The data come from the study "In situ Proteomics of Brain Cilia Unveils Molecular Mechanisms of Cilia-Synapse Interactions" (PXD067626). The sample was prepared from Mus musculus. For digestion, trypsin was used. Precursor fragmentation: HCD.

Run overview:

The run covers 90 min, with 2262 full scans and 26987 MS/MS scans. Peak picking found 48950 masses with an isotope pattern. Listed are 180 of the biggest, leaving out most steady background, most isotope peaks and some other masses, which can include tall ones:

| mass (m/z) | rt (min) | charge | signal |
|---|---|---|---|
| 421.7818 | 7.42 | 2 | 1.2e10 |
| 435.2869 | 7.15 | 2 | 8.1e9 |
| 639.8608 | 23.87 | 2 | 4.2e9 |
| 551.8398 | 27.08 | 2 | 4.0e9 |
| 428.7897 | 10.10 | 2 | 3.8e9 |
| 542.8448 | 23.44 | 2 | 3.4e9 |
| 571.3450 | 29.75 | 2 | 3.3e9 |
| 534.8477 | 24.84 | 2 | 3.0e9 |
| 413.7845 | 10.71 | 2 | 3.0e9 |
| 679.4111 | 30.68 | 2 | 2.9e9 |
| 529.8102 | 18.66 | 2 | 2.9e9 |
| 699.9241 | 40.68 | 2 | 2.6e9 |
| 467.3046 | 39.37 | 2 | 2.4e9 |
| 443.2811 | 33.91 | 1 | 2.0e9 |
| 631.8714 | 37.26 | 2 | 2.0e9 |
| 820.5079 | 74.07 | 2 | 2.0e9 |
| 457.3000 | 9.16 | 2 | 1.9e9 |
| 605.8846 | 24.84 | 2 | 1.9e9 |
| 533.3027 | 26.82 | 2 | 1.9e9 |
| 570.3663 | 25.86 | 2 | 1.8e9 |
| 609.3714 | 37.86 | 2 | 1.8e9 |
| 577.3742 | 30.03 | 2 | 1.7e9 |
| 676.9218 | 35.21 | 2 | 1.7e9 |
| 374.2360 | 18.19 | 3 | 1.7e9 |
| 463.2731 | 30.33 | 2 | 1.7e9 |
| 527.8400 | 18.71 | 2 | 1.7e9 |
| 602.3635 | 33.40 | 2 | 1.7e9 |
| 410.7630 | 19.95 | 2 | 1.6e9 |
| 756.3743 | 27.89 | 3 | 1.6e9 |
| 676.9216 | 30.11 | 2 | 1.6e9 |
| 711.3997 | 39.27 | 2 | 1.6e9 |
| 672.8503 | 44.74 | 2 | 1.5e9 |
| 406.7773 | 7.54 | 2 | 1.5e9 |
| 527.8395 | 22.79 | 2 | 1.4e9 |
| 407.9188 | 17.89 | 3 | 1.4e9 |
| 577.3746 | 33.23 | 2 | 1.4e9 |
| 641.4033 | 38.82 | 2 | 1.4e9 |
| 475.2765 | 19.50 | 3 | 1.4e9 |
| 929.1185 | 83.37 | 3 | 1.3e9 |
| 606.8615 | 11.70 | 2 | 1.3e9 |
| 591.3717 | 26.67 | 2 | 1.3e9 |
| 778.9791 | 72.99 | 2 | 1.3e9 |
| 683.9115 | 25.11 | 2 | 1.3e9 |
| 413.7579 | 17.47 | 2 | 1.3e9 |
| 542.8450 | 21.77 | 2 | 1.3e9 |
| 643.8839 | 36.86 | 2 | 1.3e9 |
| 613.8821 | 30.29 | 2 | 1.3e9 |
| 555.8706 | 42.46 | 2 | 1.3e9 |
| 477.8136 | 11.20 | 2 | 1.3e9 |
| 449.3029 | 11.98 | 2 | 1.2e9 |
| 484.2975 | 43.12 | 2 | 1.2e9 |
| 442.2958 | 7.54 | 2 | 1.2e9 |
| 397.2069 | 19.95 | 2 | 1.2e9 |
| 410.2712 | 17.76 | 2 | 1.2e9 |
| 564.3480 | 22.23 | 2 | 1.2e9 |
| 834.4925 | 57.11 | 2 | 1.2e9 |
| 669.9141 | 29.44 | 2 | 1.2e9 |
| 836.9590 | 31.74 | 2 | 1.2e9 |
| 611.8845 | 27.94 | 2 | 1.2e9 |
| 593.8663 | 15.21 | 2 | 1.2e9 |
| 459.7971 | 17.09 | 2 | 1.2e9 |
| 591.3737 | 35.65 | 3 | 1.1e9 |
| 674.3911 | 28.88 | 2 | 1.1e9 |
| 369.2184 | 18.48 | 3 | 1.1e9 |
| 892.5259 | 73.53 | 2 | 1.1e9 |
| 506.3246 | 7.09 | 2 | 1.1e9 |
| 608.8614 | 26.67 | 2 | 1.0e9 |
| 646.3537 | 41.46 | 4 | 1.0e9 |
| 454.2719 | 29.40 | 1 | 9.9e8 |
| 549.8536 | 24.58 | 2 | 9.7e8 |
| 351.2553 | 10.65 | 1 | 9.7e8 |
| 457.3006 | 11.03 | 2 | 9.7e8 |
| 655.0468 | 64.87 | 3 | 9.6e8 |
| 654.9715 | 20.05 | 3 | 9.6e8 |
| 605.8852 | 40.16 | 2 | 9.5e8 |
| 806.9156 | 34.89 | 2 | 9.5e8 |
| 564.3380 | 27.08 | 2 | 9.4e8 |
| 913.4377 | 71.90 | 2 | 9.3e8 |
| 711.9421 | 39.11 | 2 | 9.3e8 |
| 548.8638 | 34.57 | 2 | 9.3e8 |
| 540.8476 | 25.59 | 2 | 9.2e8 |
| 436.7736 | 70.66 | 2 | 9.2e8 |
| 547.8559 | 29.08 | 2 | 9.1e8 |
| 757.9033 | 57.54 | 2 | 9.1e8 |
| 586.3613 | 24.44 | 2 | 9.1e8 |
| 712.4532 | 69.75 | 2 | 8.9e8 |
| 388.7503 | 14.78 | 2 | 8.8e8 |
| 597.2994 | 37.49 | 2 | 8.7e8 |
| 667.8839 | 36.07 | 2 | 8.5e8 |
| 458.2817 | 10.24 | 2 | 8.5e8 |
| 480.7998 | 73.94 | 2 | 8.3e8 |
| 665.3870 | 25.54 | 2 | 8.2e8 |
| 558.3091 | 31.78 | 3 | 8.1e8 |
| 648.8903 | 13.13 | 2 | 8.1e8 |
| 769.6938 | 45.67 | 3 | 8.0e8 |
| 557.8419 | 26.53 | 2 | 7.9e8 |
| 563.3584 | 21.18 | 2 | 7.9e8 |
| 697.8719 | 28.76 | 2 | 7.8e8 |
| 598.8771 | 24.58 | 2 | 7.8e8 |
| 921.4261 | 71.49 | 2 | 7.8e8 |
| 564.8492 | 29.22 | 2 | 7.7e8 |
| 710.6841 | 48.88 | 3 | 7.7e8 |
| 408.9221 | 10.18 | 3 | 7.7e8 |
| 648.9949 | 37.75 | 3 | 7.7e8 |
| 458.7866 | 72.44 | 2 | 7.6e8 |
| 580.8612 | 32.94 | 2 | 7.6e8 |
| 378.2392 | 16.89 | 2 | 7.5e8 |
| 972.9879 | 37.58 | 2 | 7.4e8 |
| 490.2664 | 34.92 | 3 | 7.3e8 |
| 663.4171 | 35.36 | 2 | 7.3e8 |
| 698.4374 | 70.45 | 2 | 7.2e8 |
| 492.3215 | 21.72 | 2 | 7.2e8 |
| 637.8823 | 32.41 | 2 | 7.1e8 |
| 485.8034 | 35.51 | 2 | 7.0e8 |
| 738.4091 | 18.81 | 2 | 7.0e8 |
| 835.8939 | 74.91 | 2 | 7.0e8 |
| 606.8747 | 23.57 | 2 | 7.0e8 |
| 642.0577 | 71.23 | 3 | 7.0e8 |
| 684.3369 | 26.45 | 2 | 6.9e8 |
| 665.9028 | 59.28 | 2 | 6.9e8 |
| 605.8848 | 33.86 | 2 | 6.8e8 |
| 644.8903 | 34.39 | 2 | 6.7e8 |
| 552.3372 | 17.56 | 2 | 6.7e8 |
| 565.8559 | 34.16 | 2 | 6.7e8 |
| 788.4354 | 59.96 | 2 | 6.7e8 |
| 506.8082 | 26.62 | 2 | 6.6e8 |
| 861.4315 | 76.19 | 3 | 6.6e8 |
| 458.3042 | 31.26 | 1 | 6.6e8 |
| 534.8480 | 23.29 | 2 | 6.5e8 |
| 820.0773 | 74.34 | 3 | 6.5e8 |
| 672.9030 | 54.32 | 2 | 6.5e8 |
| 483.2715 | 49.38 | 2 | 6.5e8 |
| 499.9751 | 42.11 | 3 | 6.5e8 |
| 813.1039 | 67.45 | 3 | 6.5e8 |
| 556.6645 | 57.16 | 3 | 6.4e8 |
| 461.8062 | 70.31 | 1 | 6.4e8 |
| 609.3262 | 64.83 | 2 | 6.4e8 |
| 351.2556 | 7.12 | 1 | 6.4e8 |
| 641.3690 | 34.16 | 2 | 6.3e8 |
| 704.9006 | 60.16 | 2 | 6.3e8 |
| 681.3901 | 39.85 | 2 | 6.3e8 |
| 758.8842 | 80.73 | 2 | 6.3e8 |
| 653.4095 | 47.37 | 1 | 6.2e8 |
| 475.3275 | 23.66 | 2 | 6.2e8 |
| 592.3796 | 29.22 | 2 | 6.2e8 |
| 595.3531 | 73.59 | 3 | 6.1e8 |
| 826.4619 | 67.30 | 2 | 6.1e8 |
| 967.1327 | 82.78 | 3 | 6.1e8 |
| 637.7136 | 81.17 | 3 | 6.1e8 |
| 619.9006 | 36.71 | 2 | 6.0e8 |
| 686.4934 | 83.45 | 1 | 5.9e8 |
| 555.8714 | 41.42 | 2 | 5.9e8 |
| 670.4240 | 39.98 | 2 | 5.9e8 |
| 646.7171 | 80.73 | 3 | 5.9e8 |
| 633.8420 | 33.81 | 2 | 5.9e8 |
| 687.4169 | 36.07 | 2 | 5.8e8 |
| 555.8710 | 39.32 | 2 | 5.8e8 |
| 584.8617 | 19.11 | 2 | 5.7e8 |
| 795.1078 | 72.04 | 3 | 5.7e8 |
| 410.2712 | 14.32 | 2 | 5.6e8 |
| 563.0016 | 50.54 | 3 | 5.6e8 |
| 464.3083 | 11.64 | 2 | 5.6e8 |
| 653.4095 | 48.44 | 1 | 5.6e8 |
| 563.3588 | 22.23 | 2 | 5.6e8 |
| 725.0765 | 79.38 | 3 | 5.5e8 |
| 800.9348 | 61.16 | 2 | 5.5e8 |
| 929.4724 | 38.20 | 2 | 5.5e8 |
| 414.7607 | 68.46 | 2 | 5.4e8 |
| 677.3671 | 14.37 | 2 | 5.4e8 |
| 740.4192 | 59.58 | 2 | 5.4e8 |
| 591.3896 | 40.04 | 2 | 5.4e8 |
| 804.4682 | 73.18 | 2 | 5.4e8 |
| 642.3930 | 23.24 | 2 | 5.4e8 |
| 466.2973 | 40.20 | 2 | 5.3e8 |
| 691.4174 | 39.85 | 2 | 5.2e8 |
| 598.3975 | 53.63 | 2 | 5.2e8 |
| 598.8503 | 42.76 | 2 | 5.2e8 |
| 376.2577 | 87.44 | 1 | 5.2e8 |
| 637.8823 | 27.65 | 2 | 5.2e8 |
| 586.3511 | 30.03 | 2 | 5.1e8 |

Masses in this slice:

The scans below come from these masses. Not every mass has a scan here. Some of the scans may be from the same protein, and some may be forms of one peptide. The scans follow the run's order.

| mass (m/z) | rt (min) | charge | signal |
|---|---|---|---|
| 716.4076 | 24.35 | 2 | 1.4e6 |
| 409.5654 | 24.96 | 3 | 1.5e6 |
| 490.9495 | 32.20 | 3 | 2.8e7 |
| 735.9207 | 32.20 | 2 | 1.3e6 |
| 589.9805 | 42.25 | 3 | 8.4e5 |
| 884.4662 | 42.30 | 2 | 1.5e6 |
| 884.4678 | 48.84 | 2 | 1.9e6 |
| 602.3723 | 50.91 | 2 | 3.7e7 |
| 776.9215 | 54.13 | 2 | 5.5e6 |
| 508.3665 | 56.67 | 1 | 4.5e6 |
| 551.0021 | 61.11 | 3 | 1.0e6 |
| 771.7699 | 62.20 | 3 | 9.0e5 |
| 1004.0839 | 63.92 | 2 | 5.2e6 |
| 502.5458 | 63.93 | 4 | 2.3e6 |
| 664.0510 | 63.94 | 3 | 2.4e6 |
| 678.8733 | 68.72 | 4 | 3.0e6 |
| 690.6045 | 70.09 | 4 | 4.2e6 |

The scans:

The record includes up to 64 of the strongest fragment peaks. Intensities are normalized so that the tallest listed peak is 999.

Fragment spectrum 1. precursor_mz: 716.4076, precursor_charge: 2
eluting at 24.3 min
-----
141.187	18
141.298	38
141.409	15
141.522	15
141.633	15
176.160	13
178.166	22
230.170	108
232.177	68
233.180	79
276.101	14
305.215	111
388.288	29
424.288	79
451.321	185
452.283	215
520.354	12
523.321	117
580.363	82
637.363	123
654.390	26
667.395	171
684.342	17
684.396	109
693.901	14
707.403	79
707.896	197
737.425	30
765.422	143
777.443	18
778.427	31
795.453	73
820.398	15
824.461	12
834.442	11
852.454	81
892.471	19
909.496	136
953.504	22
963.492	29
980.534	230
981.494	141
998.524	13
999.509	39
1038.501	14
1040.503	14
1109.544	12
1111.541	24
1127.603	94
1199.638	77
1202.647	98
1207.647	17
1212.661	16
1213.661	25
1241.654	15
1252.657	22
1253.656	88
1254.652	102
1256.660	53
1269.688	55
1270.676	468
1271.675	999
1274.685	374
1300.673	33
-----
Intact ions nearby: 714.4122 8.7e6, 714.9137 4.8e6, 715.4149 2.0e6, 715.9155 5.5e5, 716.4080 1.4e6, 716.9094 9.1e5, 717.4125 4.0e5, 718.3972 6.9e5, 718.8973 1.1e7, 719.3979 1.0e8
Assignment: [TMTpro]-FANQSEK[TMTpro] (prob. 99%)
Peak annotations:
m/z 305.215: whole tag
m/z 424.288: a1+
m/z 451.321: y1+
m/z 452.283: b1+
m/z 523.321: b2+
m/z 580.363: y2+
m/z 637.363: b3+
m/z 667.395: y3+
m/z 707.403: precursor-H2O++
m/z 707.896: precursor-NH3++
m/z 737.425: a4+
m/z 765.422: b4+
m/z 777.443: y4-H2O+
m/z 778.427: y4-NH3+
m/z 795.453: y4+
m/z 824.461: a5+
m/z 834.442: b5-H2O+
m/z 852.454: b5+
m/z 892.471: y5-NH3+
m/z 909.496: y5+
m/z 953.504: a6+
m/z 963.492: b6-H2O+
m/z 980.534: y6+
m/z 981.494: b6+

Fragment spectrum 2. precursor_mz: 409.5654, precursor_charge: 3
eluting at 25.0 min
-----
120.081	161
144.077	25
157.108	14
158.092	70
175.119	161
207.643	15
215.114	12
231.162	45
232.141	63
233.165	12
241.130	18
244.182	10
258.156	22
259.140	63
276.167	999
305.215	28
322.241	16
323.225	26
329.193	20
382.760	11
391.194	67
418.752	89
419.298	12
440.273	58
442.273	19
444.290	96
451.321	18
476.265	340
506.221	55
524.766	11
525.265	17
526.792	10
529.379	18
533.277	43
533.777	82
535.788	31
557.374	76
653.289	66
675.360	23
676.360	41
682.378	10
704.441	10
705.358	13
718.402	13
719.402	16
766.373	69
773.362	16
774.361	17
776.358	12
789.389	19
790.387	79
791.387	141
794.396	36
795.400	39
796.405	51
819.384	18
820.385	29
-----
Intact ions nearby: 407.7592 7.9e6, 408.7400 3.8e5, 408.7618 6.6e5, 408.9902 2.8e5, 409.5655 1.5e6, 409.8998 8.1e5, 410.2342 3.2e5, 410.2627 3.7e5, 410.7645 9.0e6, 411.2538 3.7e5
Assignment: [TMTpro]-RLFDDTR (prob. 99%)
Peak annotations:
m/z 120.081: immonium F
m/z 157.108: y1-H2O+
m/z 158.092: y1-NH3+
m/z 175.119: y1+
m/z 231.162: b1++
m/z 258.156: y2-H2O+
m/z 259.140: y2-NH3+
m/z 276.167: y2+
m/z 305.215: whole tag
m/z 391.194: y3+
m/z 418.752: b4++
m/z 476.265: b5++
m/z 506.221: y4+
m/z 526.792: b6++
m/z 557.374: b2-NH3+
m/z 653.289: y5+
m/z 704.441: b3-NH3+
m/z 766.373: y6+

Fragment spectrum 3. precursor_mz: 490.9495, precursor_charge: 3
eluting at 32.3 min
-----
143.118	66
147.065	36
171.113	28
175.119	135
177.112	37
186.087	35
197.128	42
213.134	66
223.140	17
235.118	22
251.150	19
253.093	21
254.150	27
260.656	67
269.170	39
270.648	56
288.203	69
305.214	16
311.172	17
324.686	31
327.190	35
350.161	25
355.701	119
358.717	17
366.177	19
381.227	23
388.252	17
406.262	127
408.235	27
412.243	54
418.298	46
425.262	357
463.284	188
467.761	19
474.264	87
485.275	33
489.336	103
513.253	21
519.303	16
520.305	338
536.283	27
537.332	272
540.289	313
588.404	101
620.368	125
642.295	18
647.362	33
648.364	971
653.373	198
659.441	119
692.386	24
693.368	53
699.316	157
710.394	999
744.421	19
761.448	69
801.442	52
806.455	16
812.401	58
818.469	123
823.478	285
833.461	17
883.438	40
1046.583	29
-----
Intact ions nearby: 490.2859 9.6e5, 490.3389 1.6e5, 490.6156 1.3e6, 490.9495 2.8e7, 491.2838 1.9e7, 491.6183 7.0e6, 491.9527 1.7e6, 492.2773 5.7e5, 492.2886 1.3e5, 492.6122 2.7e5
Assignment: [TMTpro]-TGGQLGLDHLR (prob. 99%)
Peak annotations:
m/z 143.118: int LG-CO
m/z 171.113: int LG
m/z 175.119: y1+
m/z 186.087: int GQ
m/z 213.134: y3++
m/z 251.150: int HL
m/z 253.093: int DH
m/z 270.648: y4++
m/z 288.203: y2+
m/z 305.214: whole tag
m/z 327.190: y5++
m/z 355.701: y6++
m/z 366.177: int LDH
m/z 406.262: b1+
m/z 408.235: y3-NH3+
m/z 412.243: y7++
m/z 425.262: y3+
m/z 463.284: b2+
m/z 467.761: y8-NH3++
m/z 485.275: precursor-NH3+++
m/z 520.305: b3+
m/z 540.289: y4+
m/z 620.368: a4+
m/z 648.364: b4+
m/z 653.373: y5+
m/z 692.386: y6-H2O+
m/z 693.368: y6-NH3+
m/z 710.394: y6+
m/z 744.421: b5-NH3+
m/z 761.448: b5+
m/z 801.442: b6-NH3+
m/z 806.455: y7-NH3+
m/z 818.469: b6+
m/z 823.478: y7+
m/z 1046.583: b8+

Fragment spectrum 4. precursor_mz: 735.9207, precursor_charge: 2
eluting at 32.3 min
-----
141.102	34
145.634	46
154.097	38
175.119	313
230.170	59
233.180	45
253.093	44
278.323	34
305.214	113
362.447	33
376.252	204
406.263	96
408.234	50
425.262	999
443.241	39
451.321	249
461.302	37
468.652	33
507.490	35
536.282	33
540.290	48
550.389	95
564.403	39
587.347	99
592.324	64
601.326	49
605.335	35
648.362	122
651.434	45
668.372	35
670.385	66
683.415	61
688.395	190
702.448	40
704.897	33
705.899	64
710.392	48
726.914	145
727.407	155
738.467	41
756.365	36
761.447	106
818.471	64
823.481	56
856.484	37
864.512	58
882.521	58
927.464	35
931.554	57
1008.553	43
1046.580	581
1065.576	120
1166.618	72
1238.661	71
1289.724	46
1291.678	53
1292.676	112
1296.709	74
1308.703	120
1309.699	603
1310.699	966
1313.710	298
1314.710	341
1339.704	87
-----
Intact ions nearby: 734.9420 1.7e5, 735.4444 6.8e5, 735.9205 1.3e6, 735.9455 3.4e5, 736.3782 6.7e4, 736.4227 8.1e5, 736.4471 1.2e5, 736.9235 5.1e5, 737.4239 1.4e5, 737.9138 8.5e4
The same neutral mass as scan 3, in a different charge state and at about the same time. The peaks in common include that scan's b5+, b6+, b8+, y1+, y3+, y4+, y6+ and y7+.
Assignment: [TMTpro]-TGGQLGLDHLR (prob. 99%)
Peak annotations:
m/z 175.119: y1+
m/z 305.214: whole tag
m/z 406.263: b1+
m/z 408.234: y3-NH3+
m/z 425.262: y3+
m/z 540.290: y4+
m/z 592.324: b9++
m/z 648.362: b4+
m/z 710.392: y6+
m/z 726.914: precursor-H2O++
m/z 727.407: precursor-NH3++
m/z 761.447: b5+
m/z 818.471: b6+
m/z 823.481: y7+
m/z 931.554: b7+
m/z 1008.553: y9+
m/z 1046.580: b8+
m/z 1065.576: y10+
m/z 1166.618: b9-NH3+

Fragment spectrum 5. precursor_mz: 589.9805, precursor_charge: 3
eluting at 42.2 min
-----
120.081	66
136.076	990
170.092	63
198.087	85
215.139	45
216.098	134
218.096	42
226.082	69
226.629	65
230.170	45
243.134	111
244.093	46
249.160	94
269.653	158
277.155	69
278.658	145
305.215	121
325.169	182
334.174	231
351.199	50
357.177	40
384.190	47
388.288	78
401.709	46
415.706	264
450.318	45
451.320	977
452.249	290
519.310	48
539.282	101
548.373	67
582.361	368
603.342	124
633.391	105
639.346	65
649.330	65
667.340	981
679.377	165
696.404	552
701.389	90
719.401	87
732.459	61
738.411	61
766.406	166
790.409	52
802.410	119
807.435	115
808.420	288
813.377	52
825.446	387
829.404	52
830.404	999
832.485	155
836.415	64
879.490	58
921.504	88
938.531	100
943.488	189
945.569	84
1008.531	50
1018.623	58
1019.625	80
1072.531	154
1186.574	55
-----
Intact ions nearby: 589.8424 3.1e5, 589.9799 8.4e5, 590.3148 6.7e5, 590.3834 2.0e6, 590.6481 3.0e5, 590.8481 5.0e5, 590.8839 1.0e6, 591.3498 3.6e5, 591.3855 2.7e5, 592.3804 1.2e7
Assignment: [TMTpro]-M[Oxidation]SQYLENMK[TMTpro] (prob. 99%)
Peak annotations:
m/z 136.076: immonium Y
m/z 198.087: int SQ-H2O
m/z 215.139: int LE-CO
m/z 216.098: int SQ
m/z 226.082: int EN-H2O
m/z 243.134: int LE
m/z 244.093: int EN
m/z 249.160: int YL-CO
m/z 277.155: int YL
m/z 305.215: whole tag
m/z 357.177: int LEN
m/z 451.320: y1+
m/z 452.249: b1+
m/z 539.282: b2+
m/z 582.361: y2+
m/z 603.342: b3-CH4SO+
m/z 639.346: a3+
m/z 649.330: b3-H2O+
m/z 667.340: b3+
m/z 679.377: y3-NH3+
m/z 696.404: y3+
m/z 766.406: b4-CH4SO+
m/z 802.410: a4+
m/z 807.435: y4-H2O+
m/z 808.420: y4-NH3+
m/z 813.377: b4-NH3+
m/z 825.446: y4+
m/z 830.404: b4+
m/z 879.490: b5-CH4SO+
m/z 921.504: y5-NH3+
m/z 938.531: y5+
m/z 943.488: b5+
m/z 1008.531: b6-CH4SO+
m/z 1072.531: b6+
m/z 1186.574: b7+

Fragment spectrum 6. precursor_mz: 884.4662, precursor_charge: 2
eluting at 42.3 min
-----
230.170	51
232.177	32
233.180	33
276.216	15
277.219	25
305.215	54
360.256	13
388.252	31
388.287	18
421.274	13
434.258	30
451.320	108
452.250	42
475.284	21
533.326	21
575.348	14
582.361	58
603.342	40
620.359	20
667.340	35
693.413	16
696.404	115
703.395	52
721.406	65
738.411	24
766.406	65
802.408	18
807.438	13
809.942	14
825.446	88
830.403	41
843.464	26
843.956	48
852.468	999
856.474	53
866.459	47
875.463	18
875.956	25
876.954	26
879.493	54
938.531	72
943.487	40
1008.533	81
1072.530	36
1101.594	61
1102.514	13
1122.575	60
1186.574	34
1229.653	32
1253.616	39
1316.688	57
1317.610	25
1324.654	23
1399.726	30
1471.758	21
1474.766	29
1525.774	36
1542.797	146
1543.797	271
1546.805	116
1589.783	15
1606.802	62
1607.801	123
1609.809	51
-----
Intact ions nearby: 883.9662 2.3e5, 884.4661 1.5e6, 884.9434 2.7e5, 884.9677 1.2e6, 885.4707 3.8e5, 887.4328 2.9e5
Same neutral mass as scan 5, in a different charge state and at about the same time. The peaks in common include that scan's b5+, b6+, b7+, y1+, y2+, y3+, y4+ and y5+.
Assignment: [TMTpro]-M[Oxidation]SQYLENMK[TMTpro] (prob. 99%)
Peak annotations:
m/z 305.215: whole tag
m/z 451.320: y1+
m/z 452.250: b1+
m/z 475.284: b2-CH4SO+
m/z 582.361: y2+
m/z 603.342: b3-CH4SO+
m/z 667.340: b3+
m/z 696.404: y3+
m/z 766.406: b4-CH4SO+
m/z 802.408: a4+
m/z 807.438: y4-H2O+
m/z 825.446: y4+
m/z 830.403: b4+
m/z 852.468: precursor-CH4SO++
m/z 875.463: precursor-H2O++
m/z 875.956: precursor-NH3++
m/z 879.493: b5-CH4SO+
m/z 938.531: y5+
m/z 943.487: b5+
m/z 1008.533: b6-CH4SO+
m/z 1072.530: b6+
m/z 1101.594: y6+
m/z 1122.575: b7-CH4SO+
m/z 1186.574: b7+
m/z 1229.653: y7+
m/z 1253.616: b8-CH4SO+
m/z 1316.688: y8+
m/z 1317.610: b8+

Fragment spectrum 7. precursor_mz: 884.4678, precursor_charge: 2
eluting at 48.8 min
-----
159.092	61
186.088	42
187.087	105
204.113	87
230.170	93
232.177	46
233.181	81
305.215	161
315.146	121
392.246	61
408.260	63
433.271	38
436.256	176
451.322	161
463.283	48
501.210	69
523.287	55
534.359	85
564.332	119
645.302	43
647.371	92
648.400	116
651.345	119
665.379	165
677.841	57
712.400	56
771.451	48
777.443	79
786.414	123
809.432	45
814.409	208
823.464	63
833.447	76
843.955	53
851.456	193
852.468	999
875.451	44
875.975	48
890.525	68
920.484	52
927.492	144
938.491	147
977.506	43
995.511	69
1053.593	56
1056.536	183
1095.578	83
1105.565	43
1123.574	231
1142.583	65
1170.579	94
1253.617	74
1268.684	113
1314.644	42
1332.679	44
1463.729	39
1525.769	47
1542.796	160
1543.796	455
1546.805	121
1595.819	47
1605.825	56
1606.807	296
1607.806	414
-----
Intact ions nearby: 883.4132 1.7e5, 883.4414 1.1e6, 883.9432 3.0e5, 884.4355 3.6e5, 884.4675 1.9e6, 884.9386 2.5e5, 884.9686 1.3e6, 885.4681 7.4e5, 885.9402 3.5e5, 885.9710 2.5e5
Assignment: [TMTpro]-MSQYLENM[Oxidation]K[TMTpro] (prob. 99%)
Peak annotations:
m/z 305.215: whole tag
m/z 408.260: a1+
m/z 436.256: b1+
m/z 451.322: y1+
m/z 523.287: b2+
m/z 534.359: y2-CH4SO+
m/z 648.400: y3-CH4SO+
m/z 651.345: b3+
m/z 712.400: y3+
m/z 777.443: y4-CH4SO+
m/z 786.414: a4+
m/z 814.409: b4+
m/z 852.468: precursor-CH4SO++
m/z 890.525: y5-CH4SO+
m/z 927.492: b5+
m/z 1053.593: y6-CH4SO+
m/z 1056.536: b6+
m/z 1142.583: a7+
m/z 1170.579: b7+
m/z 1253.617: b8-CH4SO+
m/z 1268.684: y8-CH4SO+
m/z 1332.679: y8+

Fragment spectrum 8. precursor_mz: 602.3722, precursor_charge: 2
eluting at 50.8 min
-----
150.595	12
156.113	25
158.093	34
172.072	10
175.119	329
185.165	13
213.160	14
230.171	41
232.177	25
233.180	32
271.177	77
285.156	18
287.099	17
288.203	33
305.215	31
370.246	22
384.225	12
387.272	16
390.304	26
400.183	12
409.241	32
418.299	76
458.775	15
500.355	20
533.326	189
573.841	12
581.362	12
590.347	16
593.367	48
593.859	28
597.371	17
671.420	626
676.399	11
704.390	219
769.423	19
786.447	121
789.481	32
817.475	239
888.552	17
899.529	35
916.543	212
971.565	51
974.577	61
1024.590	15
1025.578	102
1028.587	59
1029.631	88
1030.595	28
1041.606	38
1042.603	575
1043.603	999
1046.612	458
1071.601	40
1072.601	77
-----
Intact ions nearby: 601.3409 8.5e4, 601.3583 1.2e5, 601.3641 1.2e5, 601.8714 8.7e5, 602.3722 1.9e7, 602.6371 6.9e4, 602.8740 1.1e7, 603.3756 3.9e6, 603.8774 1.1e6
Assignment: [TMTpro]-IDGNLVIR (prob. 99%)
Peak annotations:
m/z 158.093: y1-NH3+
m/z 172.072: int GN
m/z 175.119: y1+
m/z 185.165: int LV-CO
m/z 213.160: int LV
m/z 271.177: y2-NH3+
m/z 285.156: int GNL
m/z 287.099: int DGN
m/z 288.203: y2+
m/z 305.215: whole tag
m/z 370.246: y3-NH3+
m/z 384.225: int GNLV
m/z 387.272: y3+
m/z 390.304: a1+
m/z 400.183: int DGNL
m/z 418.299: b1+
m/z 500.355: y4+
m/z 533.326: b2+
m/z 590.347: b3+
m/z 593.367: precursor-H2O++
m/z 593.859: precursor-NH3++
m/z 597.371: y5-NH3+
m/z 671.420: y6+
m/z 676.399: a4+
m/z 704.390: b4+
m/z 769.423: y7-NH3+
m/z 786.447: y7+
m/z 789.481: a5+
m/z 817.475: b5+
m/z 888.552: a6+
m/z 916.543: b6+
m/z 1029.631: b7+

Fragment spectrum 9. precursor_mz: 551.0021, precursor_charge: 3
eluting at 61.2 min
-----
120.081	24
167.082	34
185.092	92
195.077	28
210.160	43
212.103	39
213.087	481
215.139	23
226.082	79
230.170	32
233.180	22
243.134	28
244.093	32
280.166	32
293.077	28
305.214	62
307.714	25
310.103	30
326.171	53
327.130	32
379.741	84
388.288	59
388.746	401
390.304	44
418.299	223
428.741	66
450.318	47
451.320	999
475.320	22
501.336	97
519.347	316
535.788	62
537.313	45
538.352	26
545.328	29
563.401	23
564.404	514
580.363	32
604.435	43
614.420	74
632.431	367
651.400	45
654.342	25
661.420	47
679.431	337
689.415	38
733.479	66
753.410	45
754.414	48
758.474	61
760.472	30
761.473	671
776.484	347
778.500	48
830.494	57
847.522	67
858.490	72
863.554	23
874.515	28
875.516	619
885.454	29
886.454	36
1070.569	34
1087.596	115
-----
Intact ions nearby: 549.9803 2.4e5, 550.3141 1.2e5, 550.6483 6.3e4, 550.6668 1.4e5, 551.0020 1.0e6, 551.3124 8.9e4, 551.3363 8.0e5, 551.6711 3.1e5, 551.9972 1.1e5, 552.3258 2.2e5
Assignment: [TMTpro]-ITLENPDIK[TMTpro] (prob. 99%)
Peak annotations:
m/z 185.092: int PD-CO
m/z 212.103: int NP
m/z 213.087: int PD
m/z 215.139: int TL
m/z 226.082: int EN-H2O
m/z 243.134: int LE
m/z 244.093: int EN
m/z 305.214: whole tag
m/z 326.171: int PDI
m/z 327.130: int NPD
m/z 379.741: y4-H2O++
m/z 388.746: y4++
m/z 390.304: a1+
m/z 418.299: b1+
m/z 451.320: y1+
m/z 501.336: b2-H2O+
m/z 519.347: b2+
m/z 545.328: precursor-NH3+++
m/z 564.404: y2+
m/z 604.435: a3+
m/z 614.420: b3-H2O+
m/z 632.431: b3+
m/z 661.420: y3-H2O+
m/z 679.431: y3+
m/z 733.479: a4+
m/z 758.474: y4-H2O+
m/z 761.473: b4+
m/z 776.484: y4+
m/z 847.522: a5+
m/z 858.490: b5-NH3+
m/z 875.516: b5+
m/z 1070.569: b7-NH3+
m/z 1087.596: b7+

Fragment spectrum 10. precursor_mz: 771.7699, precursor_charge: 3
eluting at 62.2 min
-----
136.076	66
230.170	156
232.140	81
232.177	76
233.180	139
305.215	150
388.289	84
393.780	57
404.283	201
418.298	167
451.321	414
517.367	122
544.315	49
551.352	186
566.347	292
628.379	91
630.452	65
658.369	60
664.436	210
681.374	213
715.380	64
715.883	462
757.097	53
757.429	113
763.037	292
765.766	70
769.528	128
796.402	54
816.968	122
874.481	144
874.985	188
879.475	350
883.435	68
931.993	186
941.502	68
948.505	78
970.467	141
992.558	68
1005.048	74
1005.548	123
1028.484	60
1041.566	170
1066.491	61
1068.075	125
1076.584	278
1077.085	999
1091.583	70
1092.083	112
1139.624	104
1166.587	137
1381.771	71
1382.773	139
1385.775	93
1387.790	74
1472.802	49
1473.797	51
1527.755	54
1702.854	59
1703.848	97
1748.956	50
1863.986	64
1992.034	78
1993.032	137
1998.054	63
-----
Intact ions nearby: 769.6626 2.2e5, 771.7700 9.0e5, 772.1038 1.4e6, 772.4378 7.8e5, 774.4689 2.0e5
Assignment: [TMTpro]-LVIRPYTPVSSDDDK[TMTpro] (prob. 99%)
Peak annotations:
m/z 136.076: immonium Y
m/z 305.215: whole tag
m/z 393.780: b4++
m/z 418.298: b1+
m/z 451.321: y1+
m/z 517.367: b2+
m/z 566.347: y2+
m/z 630.452: b3+
m/z 681.374: y3+
m/z 765.766: precursor-H2O+++
m/z 769.528: b4-NH3+
m/z 796.402: y4+
m/z 816.968: b12++
m/z 874.481: b13++
m/z 874.985: b13++ isotope
m/z 883.435: y5+
m/z 931.993: b14++
m/z 948.505: y14++
m/z 970.467: y6+
m/z 1166.587: y8+
m/z 1527.755: y11+

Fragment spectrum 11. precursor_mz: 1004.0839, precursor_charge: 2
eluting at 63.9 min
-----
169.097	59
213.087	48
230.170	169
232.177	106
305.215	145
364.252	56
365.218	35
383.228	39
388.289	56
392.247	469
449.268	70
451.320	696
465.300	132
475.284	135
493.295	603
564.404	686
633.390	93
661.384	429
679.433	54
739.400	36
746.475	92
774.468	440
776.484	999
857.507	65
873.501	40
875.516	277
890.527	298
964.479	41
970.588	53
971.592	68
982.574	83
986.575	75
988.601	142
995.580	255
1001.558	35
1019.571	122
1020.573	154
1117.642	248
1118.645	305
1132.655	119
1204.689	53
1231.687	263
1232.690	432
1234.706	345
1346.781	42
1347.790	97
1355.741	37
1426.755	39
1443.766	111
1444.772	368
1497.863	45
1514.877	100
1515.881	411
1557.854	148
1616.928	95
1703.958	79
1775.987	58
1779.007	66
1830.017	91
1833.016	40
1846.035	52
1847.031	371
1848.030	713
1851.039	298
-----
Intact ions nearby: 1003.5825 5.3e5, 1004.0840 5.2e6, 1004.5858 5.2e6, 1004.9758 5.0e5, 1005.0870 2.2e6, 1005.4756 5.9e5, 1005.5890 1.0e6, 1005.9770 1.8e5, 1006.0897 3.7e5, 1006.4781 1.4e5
Against scan 9, the neutral mass is about 356.17 Da heavier. Shared peaks include scan 9's y1+, y2+, y3+ and y4+. Shifted by that mass: that scan's b1+ to 774.468 (b5+ here), b2+ to 875.516 (b6+ here), b3+ to 988.601 (b7+ here), b4+ to 1117.642 (b8+ here), b5+ to 1231.687 (b9+ here).
Assignment: [TMTpro]-STPAITLENPDIK[TMTpro] (prob. 99%)
Peak annotations:
m/z 169.097: int PA
m/z 213.087: int PD
m/z 305.215: whole tag
m/z 364.252: a1+
m/z 383.228: int TPAI
m/z 392.247: b1+
m/z 451.320: y1+
m/z 465.300: a2+
m/z 475.284: b2-H2O+
m/z 493.295: b2+
m/z 564.404: y2+
m/z 633.390: a4+
m/z 661.384: b4+
m/z 679.433: y3+
m/z 746.475: a5+
m/z 774.468: b5+
m/z 776.484: y4+
m/z 857.507: b6-H2O+
m/z 873.501: y5-NH3+
m/z 875.516: b6+
m/z 890.527: y5+
m/z 970.588: b7-H2O+
m/z 988.601: b7+
m/z 995.580: precursor-NH3++
m/z 1001.558: y6-H2O+
m/z 1019.571: y6+
m/z 1020.573: y6+ isotope
m/z 1117.642: b8+
m/z 1118.645: b8+ isotope
m/z 1132.655: y7+
m/z 1231.687: b9+
m/z 1346.781: y9+
m/z 1443.766: b11+
m/z 1497.863: y11-NH3+
m/z 1514.877: y11+

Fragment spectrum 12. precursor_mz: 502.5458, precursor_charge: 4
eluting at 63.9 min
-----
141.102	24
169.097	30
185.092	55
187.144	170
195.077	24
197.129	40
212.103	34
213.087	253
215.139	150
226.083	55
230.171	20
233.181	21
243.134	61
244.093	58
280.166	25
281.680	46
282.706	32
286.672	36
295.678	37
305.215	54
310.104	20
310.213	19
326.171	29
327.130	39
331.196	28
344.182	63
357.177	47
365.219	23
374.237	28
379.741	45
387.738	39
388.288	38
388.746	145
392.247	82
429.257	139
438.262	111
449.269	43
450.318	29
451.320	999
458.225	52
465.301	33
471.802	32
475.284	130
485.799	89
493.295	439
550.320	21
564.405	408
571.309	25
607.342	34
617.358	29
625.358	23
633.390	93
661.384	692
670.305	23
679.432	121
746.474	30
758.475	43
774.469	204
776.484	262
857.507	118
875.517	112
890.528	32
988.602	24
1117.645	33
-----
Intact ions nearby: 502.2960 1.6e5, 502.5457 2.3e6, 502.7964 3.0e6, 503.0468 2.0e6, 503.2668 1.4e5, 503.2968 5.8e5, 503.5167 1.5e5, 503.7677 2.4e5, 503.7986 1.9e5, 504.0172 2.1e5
Same neutral mass as scan 11, at another charge and at about the same time. The peaks in common include that scan's b6+, b7+, b8+, y1+, y2+, y3+, y4+ and y5+.
Assignment: [TMTpro]-STPAITLENPDIK[TMTpro] (prob. 99%)
Peak annotations:
m/z 141.102: int PA-CO
m/z 169.097: int PA
m/z 185.092: int PD-CO
m/z 187.144: int IT-CO
m/z 197.129: int IT-H2O
m/z 212.103: int NP
m/z 213.087: int PD
m/z 215.139: int IT
m/z 226.083: int EN-H2O
m/z 243.134: int LE
m/z 244.093: int EN
m/z 282.706: y2++
m/z 305.215: whole tag
m/z 326.171: int PDI
m/z 327.130: int NPD
m/z 344.182: int TLE
m/z 357.177: int LEN
m/z 379.741: y4-H2O++
m/z 388.746: y4++
m/z 392.247: b1+
m/z 451.320: y1+
m/z 458.225: int TLEN
m/z 465.301: a2+
m/z 475.284: b2-H2O+
m/z 493.295: b2+
m/z 564.405: y2+
m/z 617.358: y8++
m/z 625.358: int PAITLE
m/z 633.390: a4+
m/z 661.384: b4+
m/z 679.432: y3+
m/z 746.474: a5+
m/z 758.475: y4-H2O+
m/z 774.469: b5+
m/z 776.484: y4+
m/z 857.507: b6-H2O+
m/z 875.517: b6+
m/z 890.528: y5+
m/z 988.602: b7+
m/z 1117.645: b8+

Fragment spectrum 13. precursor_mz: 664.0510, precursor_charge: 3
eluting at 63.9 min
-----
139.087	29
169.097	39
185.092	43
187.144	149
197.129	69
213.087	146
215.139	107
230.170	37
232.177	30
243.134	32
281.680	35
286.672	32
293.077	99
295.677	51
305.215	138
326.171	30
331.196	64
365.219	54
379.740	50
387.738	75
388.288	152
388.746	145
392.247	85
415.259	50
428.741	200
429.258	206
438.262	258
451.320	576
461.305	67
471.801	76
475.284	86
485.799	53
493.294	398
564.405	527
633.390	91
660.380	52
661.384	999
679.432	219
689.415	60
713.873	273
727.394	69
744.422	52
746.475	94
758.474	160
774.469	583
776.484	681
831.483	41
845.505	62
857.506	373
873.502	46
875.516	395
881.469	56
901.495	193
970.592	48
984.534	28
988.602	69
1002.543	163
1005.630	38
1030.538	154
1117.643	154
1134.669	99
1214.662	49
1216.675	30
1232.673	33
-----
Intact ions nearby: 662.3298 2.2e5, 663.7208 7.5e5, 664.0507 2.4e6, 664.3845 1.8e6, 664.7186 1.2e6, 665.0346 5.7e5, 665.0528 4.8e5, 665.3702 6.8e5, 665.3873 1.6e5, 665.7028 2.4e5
Compared with scan 11, this peptide measures about 17.02 Da lighter. The peaks in common include scan 11's b5+, b6+, b7+, b8+, y1+, y2+, y3+ and y4+. Moved by the same mass: that scan's b9+ to 1214.662, y5+ to 873.502, y6+ to 1002.543.
Assignment: [TMTpro]-STPAITLEN[Ammonia-loss]PDIK[TMTpro] (prob. 90%)
Peak annotations:
m/z 169.097: int PA
m/z 185.092: int PD-CO
m/z 187.144: int IT-CO
m/z 197.129: int IT-H2O
m/z 213.087: int PD
m/z 215.139: int IT
m/z 243.134: int LE
m/z 305.215: whole tag
m/z 326.171: int PDI
m/z 379.740: y4-H2O++
m/z 388.746: y4++
m/z 392.247: b1+
m/z 428.741: y5-NH3++
m/z 451.320: y1+
m/z 475.284: b2-H2O+
m/z 493.294: b2+
m/z 564.405: y2+
m/z 633.390: a4+
m/z 661.384: b4+
m/z 679.432: y3+
m/z 746.475: a5+
m/z 758.474: y4-H2O+
m/z 774.469: b5+
m/z 776.484: y4+
m/z 857.506: b6-H2O+
m/z 873.502: y5+
m/z 875.516: b6+
m/z 970.592: b7-H2O+
m/z 984.534: y6-H2O+
m/z 988.602: b7+
m/z 1002.543: y6+
m/z 1117.643: b8+
m/z 1214.662: b9+
m/z 1216.675: y8+

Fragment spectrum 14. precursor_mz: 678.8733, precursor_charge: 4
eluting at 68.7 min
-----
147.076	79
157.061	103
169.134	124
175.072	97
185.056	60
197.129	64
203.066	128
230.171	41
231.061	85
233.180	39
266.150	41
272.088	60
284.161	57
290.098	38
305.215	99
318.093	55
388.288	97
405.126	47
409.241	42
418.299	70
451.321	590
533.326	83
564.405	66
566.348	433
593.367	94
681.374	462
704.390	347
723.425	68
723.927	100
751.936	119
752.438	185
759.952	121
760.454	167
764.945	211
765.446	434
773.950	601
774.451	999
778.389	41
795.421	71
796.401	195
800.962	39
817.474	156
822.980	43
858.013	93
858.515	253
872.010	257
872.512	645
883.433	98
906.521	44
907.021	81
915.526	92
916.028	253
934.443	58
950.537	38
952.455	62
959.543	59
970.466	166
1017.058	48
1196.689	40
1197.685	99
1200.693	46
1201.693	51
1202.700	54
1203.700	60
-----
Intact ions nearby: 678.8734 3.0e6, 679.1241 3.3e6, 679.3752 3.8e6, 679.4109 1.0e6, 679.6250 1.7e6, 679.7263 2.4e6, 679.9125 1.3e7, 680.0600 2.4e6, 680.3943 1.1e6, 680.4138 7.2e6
Relative to scan 10, this peptide measures about 399.18 Da heavier. Recurring here: that scan's b1+, y1+, y2+, y3+, y4+, y5+ and y6+. Moved by the same mass, divided by the ion's charge: scan 10's b4++ to 593.367 (b8++ here).
Assignment: [TMTpro]-IDGNLVIRPYTPVSSDDDK[TMTpro] (prob. 99%)
Peak annotations:
m/z 147.076: int SS-CO
m/z 157.061: int SS-H2O
m/z 169.134: int PV-CO
m/z 175.072: int SS
m/z 185.056: int SD-H2O
m/z 197.129: int PV
m/z 203.066: int SD
m/z 231.061: int DD
m/z 266.150: int PVS-H2O
m/z 272.088: int SSD-H2O
m/z 284.161: int PVS
m/z 290.098: int SSD
m/z 305.215: whole tag
m/z 318.093: int SDD
m/z 405.126: int SSDD
m/z 418.299: b1+
m/z 451.321: y1+
m/z 533.326: b2+
m/z 566.348: y2+
m/z 593.367: b8++
m/z 681.374: y3+
m/z 704.390: b4+
m/z 723.425: b10++
m/z 723.927: b10++ isotope
m/z 764.945: b11-H2O++
m/z 773.950: b11++
m/z 774.451: b11++ isotope
m/z 778.389: y4-H2O+
m/z 796.401: y4+
m/z 817.474: b5+
m/z 872.010: b13++
m/z 883.433: y5+
m/z 906.521: b14-H2O++
m/z 907.021: b14-NH3++
m/z 915.526: b14++
m/z 950.537: b15-NH3++
m/z 952.455: y6-H2O+
m/z 970.466: y6+

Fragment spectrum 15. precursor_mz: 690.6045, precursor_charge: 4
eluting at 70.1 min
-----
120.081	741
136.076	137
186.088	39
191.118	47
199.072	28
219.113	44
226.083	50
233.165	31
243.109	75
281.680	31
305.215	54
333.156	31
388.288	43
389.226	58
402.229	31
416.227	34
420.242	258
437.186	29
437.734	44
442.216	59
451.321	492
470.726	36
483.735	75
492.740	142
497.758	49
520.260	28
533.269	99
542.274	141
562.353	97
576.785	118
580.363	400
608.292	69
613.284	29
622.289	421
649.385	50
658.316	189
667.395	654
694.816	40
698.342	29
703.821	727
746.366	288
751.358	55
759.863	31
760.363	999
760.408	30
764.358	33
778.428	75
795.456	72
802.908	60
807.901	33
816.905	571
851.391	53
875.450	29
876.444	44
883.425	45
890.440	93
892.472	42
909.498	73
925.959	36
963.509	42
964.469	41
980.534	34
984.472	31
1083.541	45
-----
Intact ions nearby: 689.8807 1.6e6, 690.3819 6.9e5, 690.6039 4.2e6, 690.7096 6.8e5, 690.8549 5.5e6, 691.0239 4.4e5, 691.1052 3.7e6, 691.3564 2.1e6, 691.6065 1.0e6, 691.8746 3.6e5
Relative to scan 1, the neutral mass is about 1327.59 Da heavier. Recurring here: scan 1's y1+, y2+, y3+, y4+, y5+ and y6+.
Assignment: [TMTpro]-DPNDHTVC[Carbamidomethyl]YLLFANQSEK[TMTpro] (prob. 99%)
Peak annotations:
m/z 120.081: immonium F
m/z 136.076: immonium Y
m/z 186.088: int AN
m/z 191.118: int FA-CO
m/z 219.113: int FA
m/z 243.109: int NQ
m/z 281.680: y2-H2O++
m/z 305.215: whole tag
m/z 333.156: int FAN
m/z 389.226: y4-H2O++
m/z 420.242: b1+
m/z 437.186: int C[Carbamidomethyl]YL
m/z 442.216: b5++
m/z 451.321: y1+
m/z 483.735: b6-H2O++
m/z 492.740: b6++
m/z 533.269: b7-H2O++
m/z 542.274: b7++
m/z 562.353: y2-H2O+
m/z 580.363: y2+
m/z 613.284: b8-H2O++
m/z 622.289: b8++
m/z 649.385: y3-H2O+
m/z 667.395: y3+
m/z 694.816: b9-H2O++
m/z 703.821: b9++
m/z 746.366: b4+
m/z 751.358: b10-H2O++
m/z 760.363: b10++
m/z 778.428: y4-NH3+
m/z 795.456: y4+
m/z 807.901: b11-H2O++
m/z 816.905: b11++
m/z 883.425: b5+
m/z 890.440: b12++
m/z 892.472: y5-NH3+
m/z 909.498: y5+
m/z 925.959: b13++
m/z 963.509: y6-NH3+
m/z 980.534: y6+
m/z 984.472: b6+
m/z 1083.541: b7+

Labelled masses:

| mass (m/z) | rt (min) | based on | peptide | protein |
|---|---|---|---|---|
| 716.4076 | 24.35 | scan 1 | [TMTpro]-FANQSEK[TMTpro] | Cyb5r3 |
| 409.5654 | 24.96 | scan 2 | [TMTpro]-RLFDDTR | Rab3gap1 |
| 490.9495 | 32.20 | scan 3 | [TMTpro]-TGGQLGLDHLR | Rab3gap1 |
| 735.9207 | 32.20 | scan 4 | [TMTpro]-TGGQLGLDHLR | Rab3gap1 |
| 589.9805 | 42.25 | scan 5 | [TMTpro]-M[Oxidation]SQYLENMK[TMTpro] | Cyb5r3 |
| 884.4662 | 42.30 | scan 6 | [TMTpro]-M[Oxidation]SQYLENMK[TMTpro] | Cyb5r3 |
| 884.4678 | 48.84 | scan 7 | [TMTpro]-MSQYLENM[Oxidation]K[TMTpro] | Cyb5r3 |
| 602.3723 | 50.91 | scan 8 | [TMTpro]-IDGNLVIR | Cyb5r3 |
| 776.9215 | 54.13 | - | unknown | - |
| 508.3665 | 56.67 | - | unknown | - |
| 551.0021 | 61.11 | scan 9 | [TMTpro]-ITLENPDIK[TMTpro] | Cyb5r3 |
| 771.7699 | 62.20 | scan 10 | [TMTpro]-LVIRPYTPVSSDDDK[TMTpro] | Cyb5r3 |
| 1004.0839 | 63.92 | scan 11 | [TMTpro]-STPAITLENPDIK[TMTpro] | Cyb5r3 |
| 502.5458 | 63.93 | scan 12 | [TMTpro]-STPAITLENPDIK[TMTpro] | Cyb5r3 |
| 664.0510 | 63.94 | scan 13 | [TMTpro]-STPAITLEN[Ammonia-loss]PDIK[TMTpro] | Cyb5r3 |
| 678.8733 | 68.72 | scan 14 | [TMTpro]-IDGNLVIRPYTPVSSDDDK[TMTpro] | Cyb5r3 |
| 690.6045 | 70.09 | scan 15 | [TMTpro]-DPNDHTVC[Carbamidomethyl]YLLFANQSEK[TMTpro] | Cyb5r3 |

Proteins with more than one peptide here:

- Scans 1, 5, 6, 7, 8, 9, 10, 11, 12, 13, 14 and 15: 8 peptides of NADH-cytochrome b5 reductase 3 (Cyb5r3, Q9DCN2). These scans cover residues 30-42, 85-103, 127-135 and 197-214 of its 301 residues.
- Scans 2, 3 and 4: 2 peptides of Rab3 GTPase-activating protein catalytic subunit (Rab3gap1, Q80UJ7). These scans cover residues 552-562 and 753-759 of its 981 residues.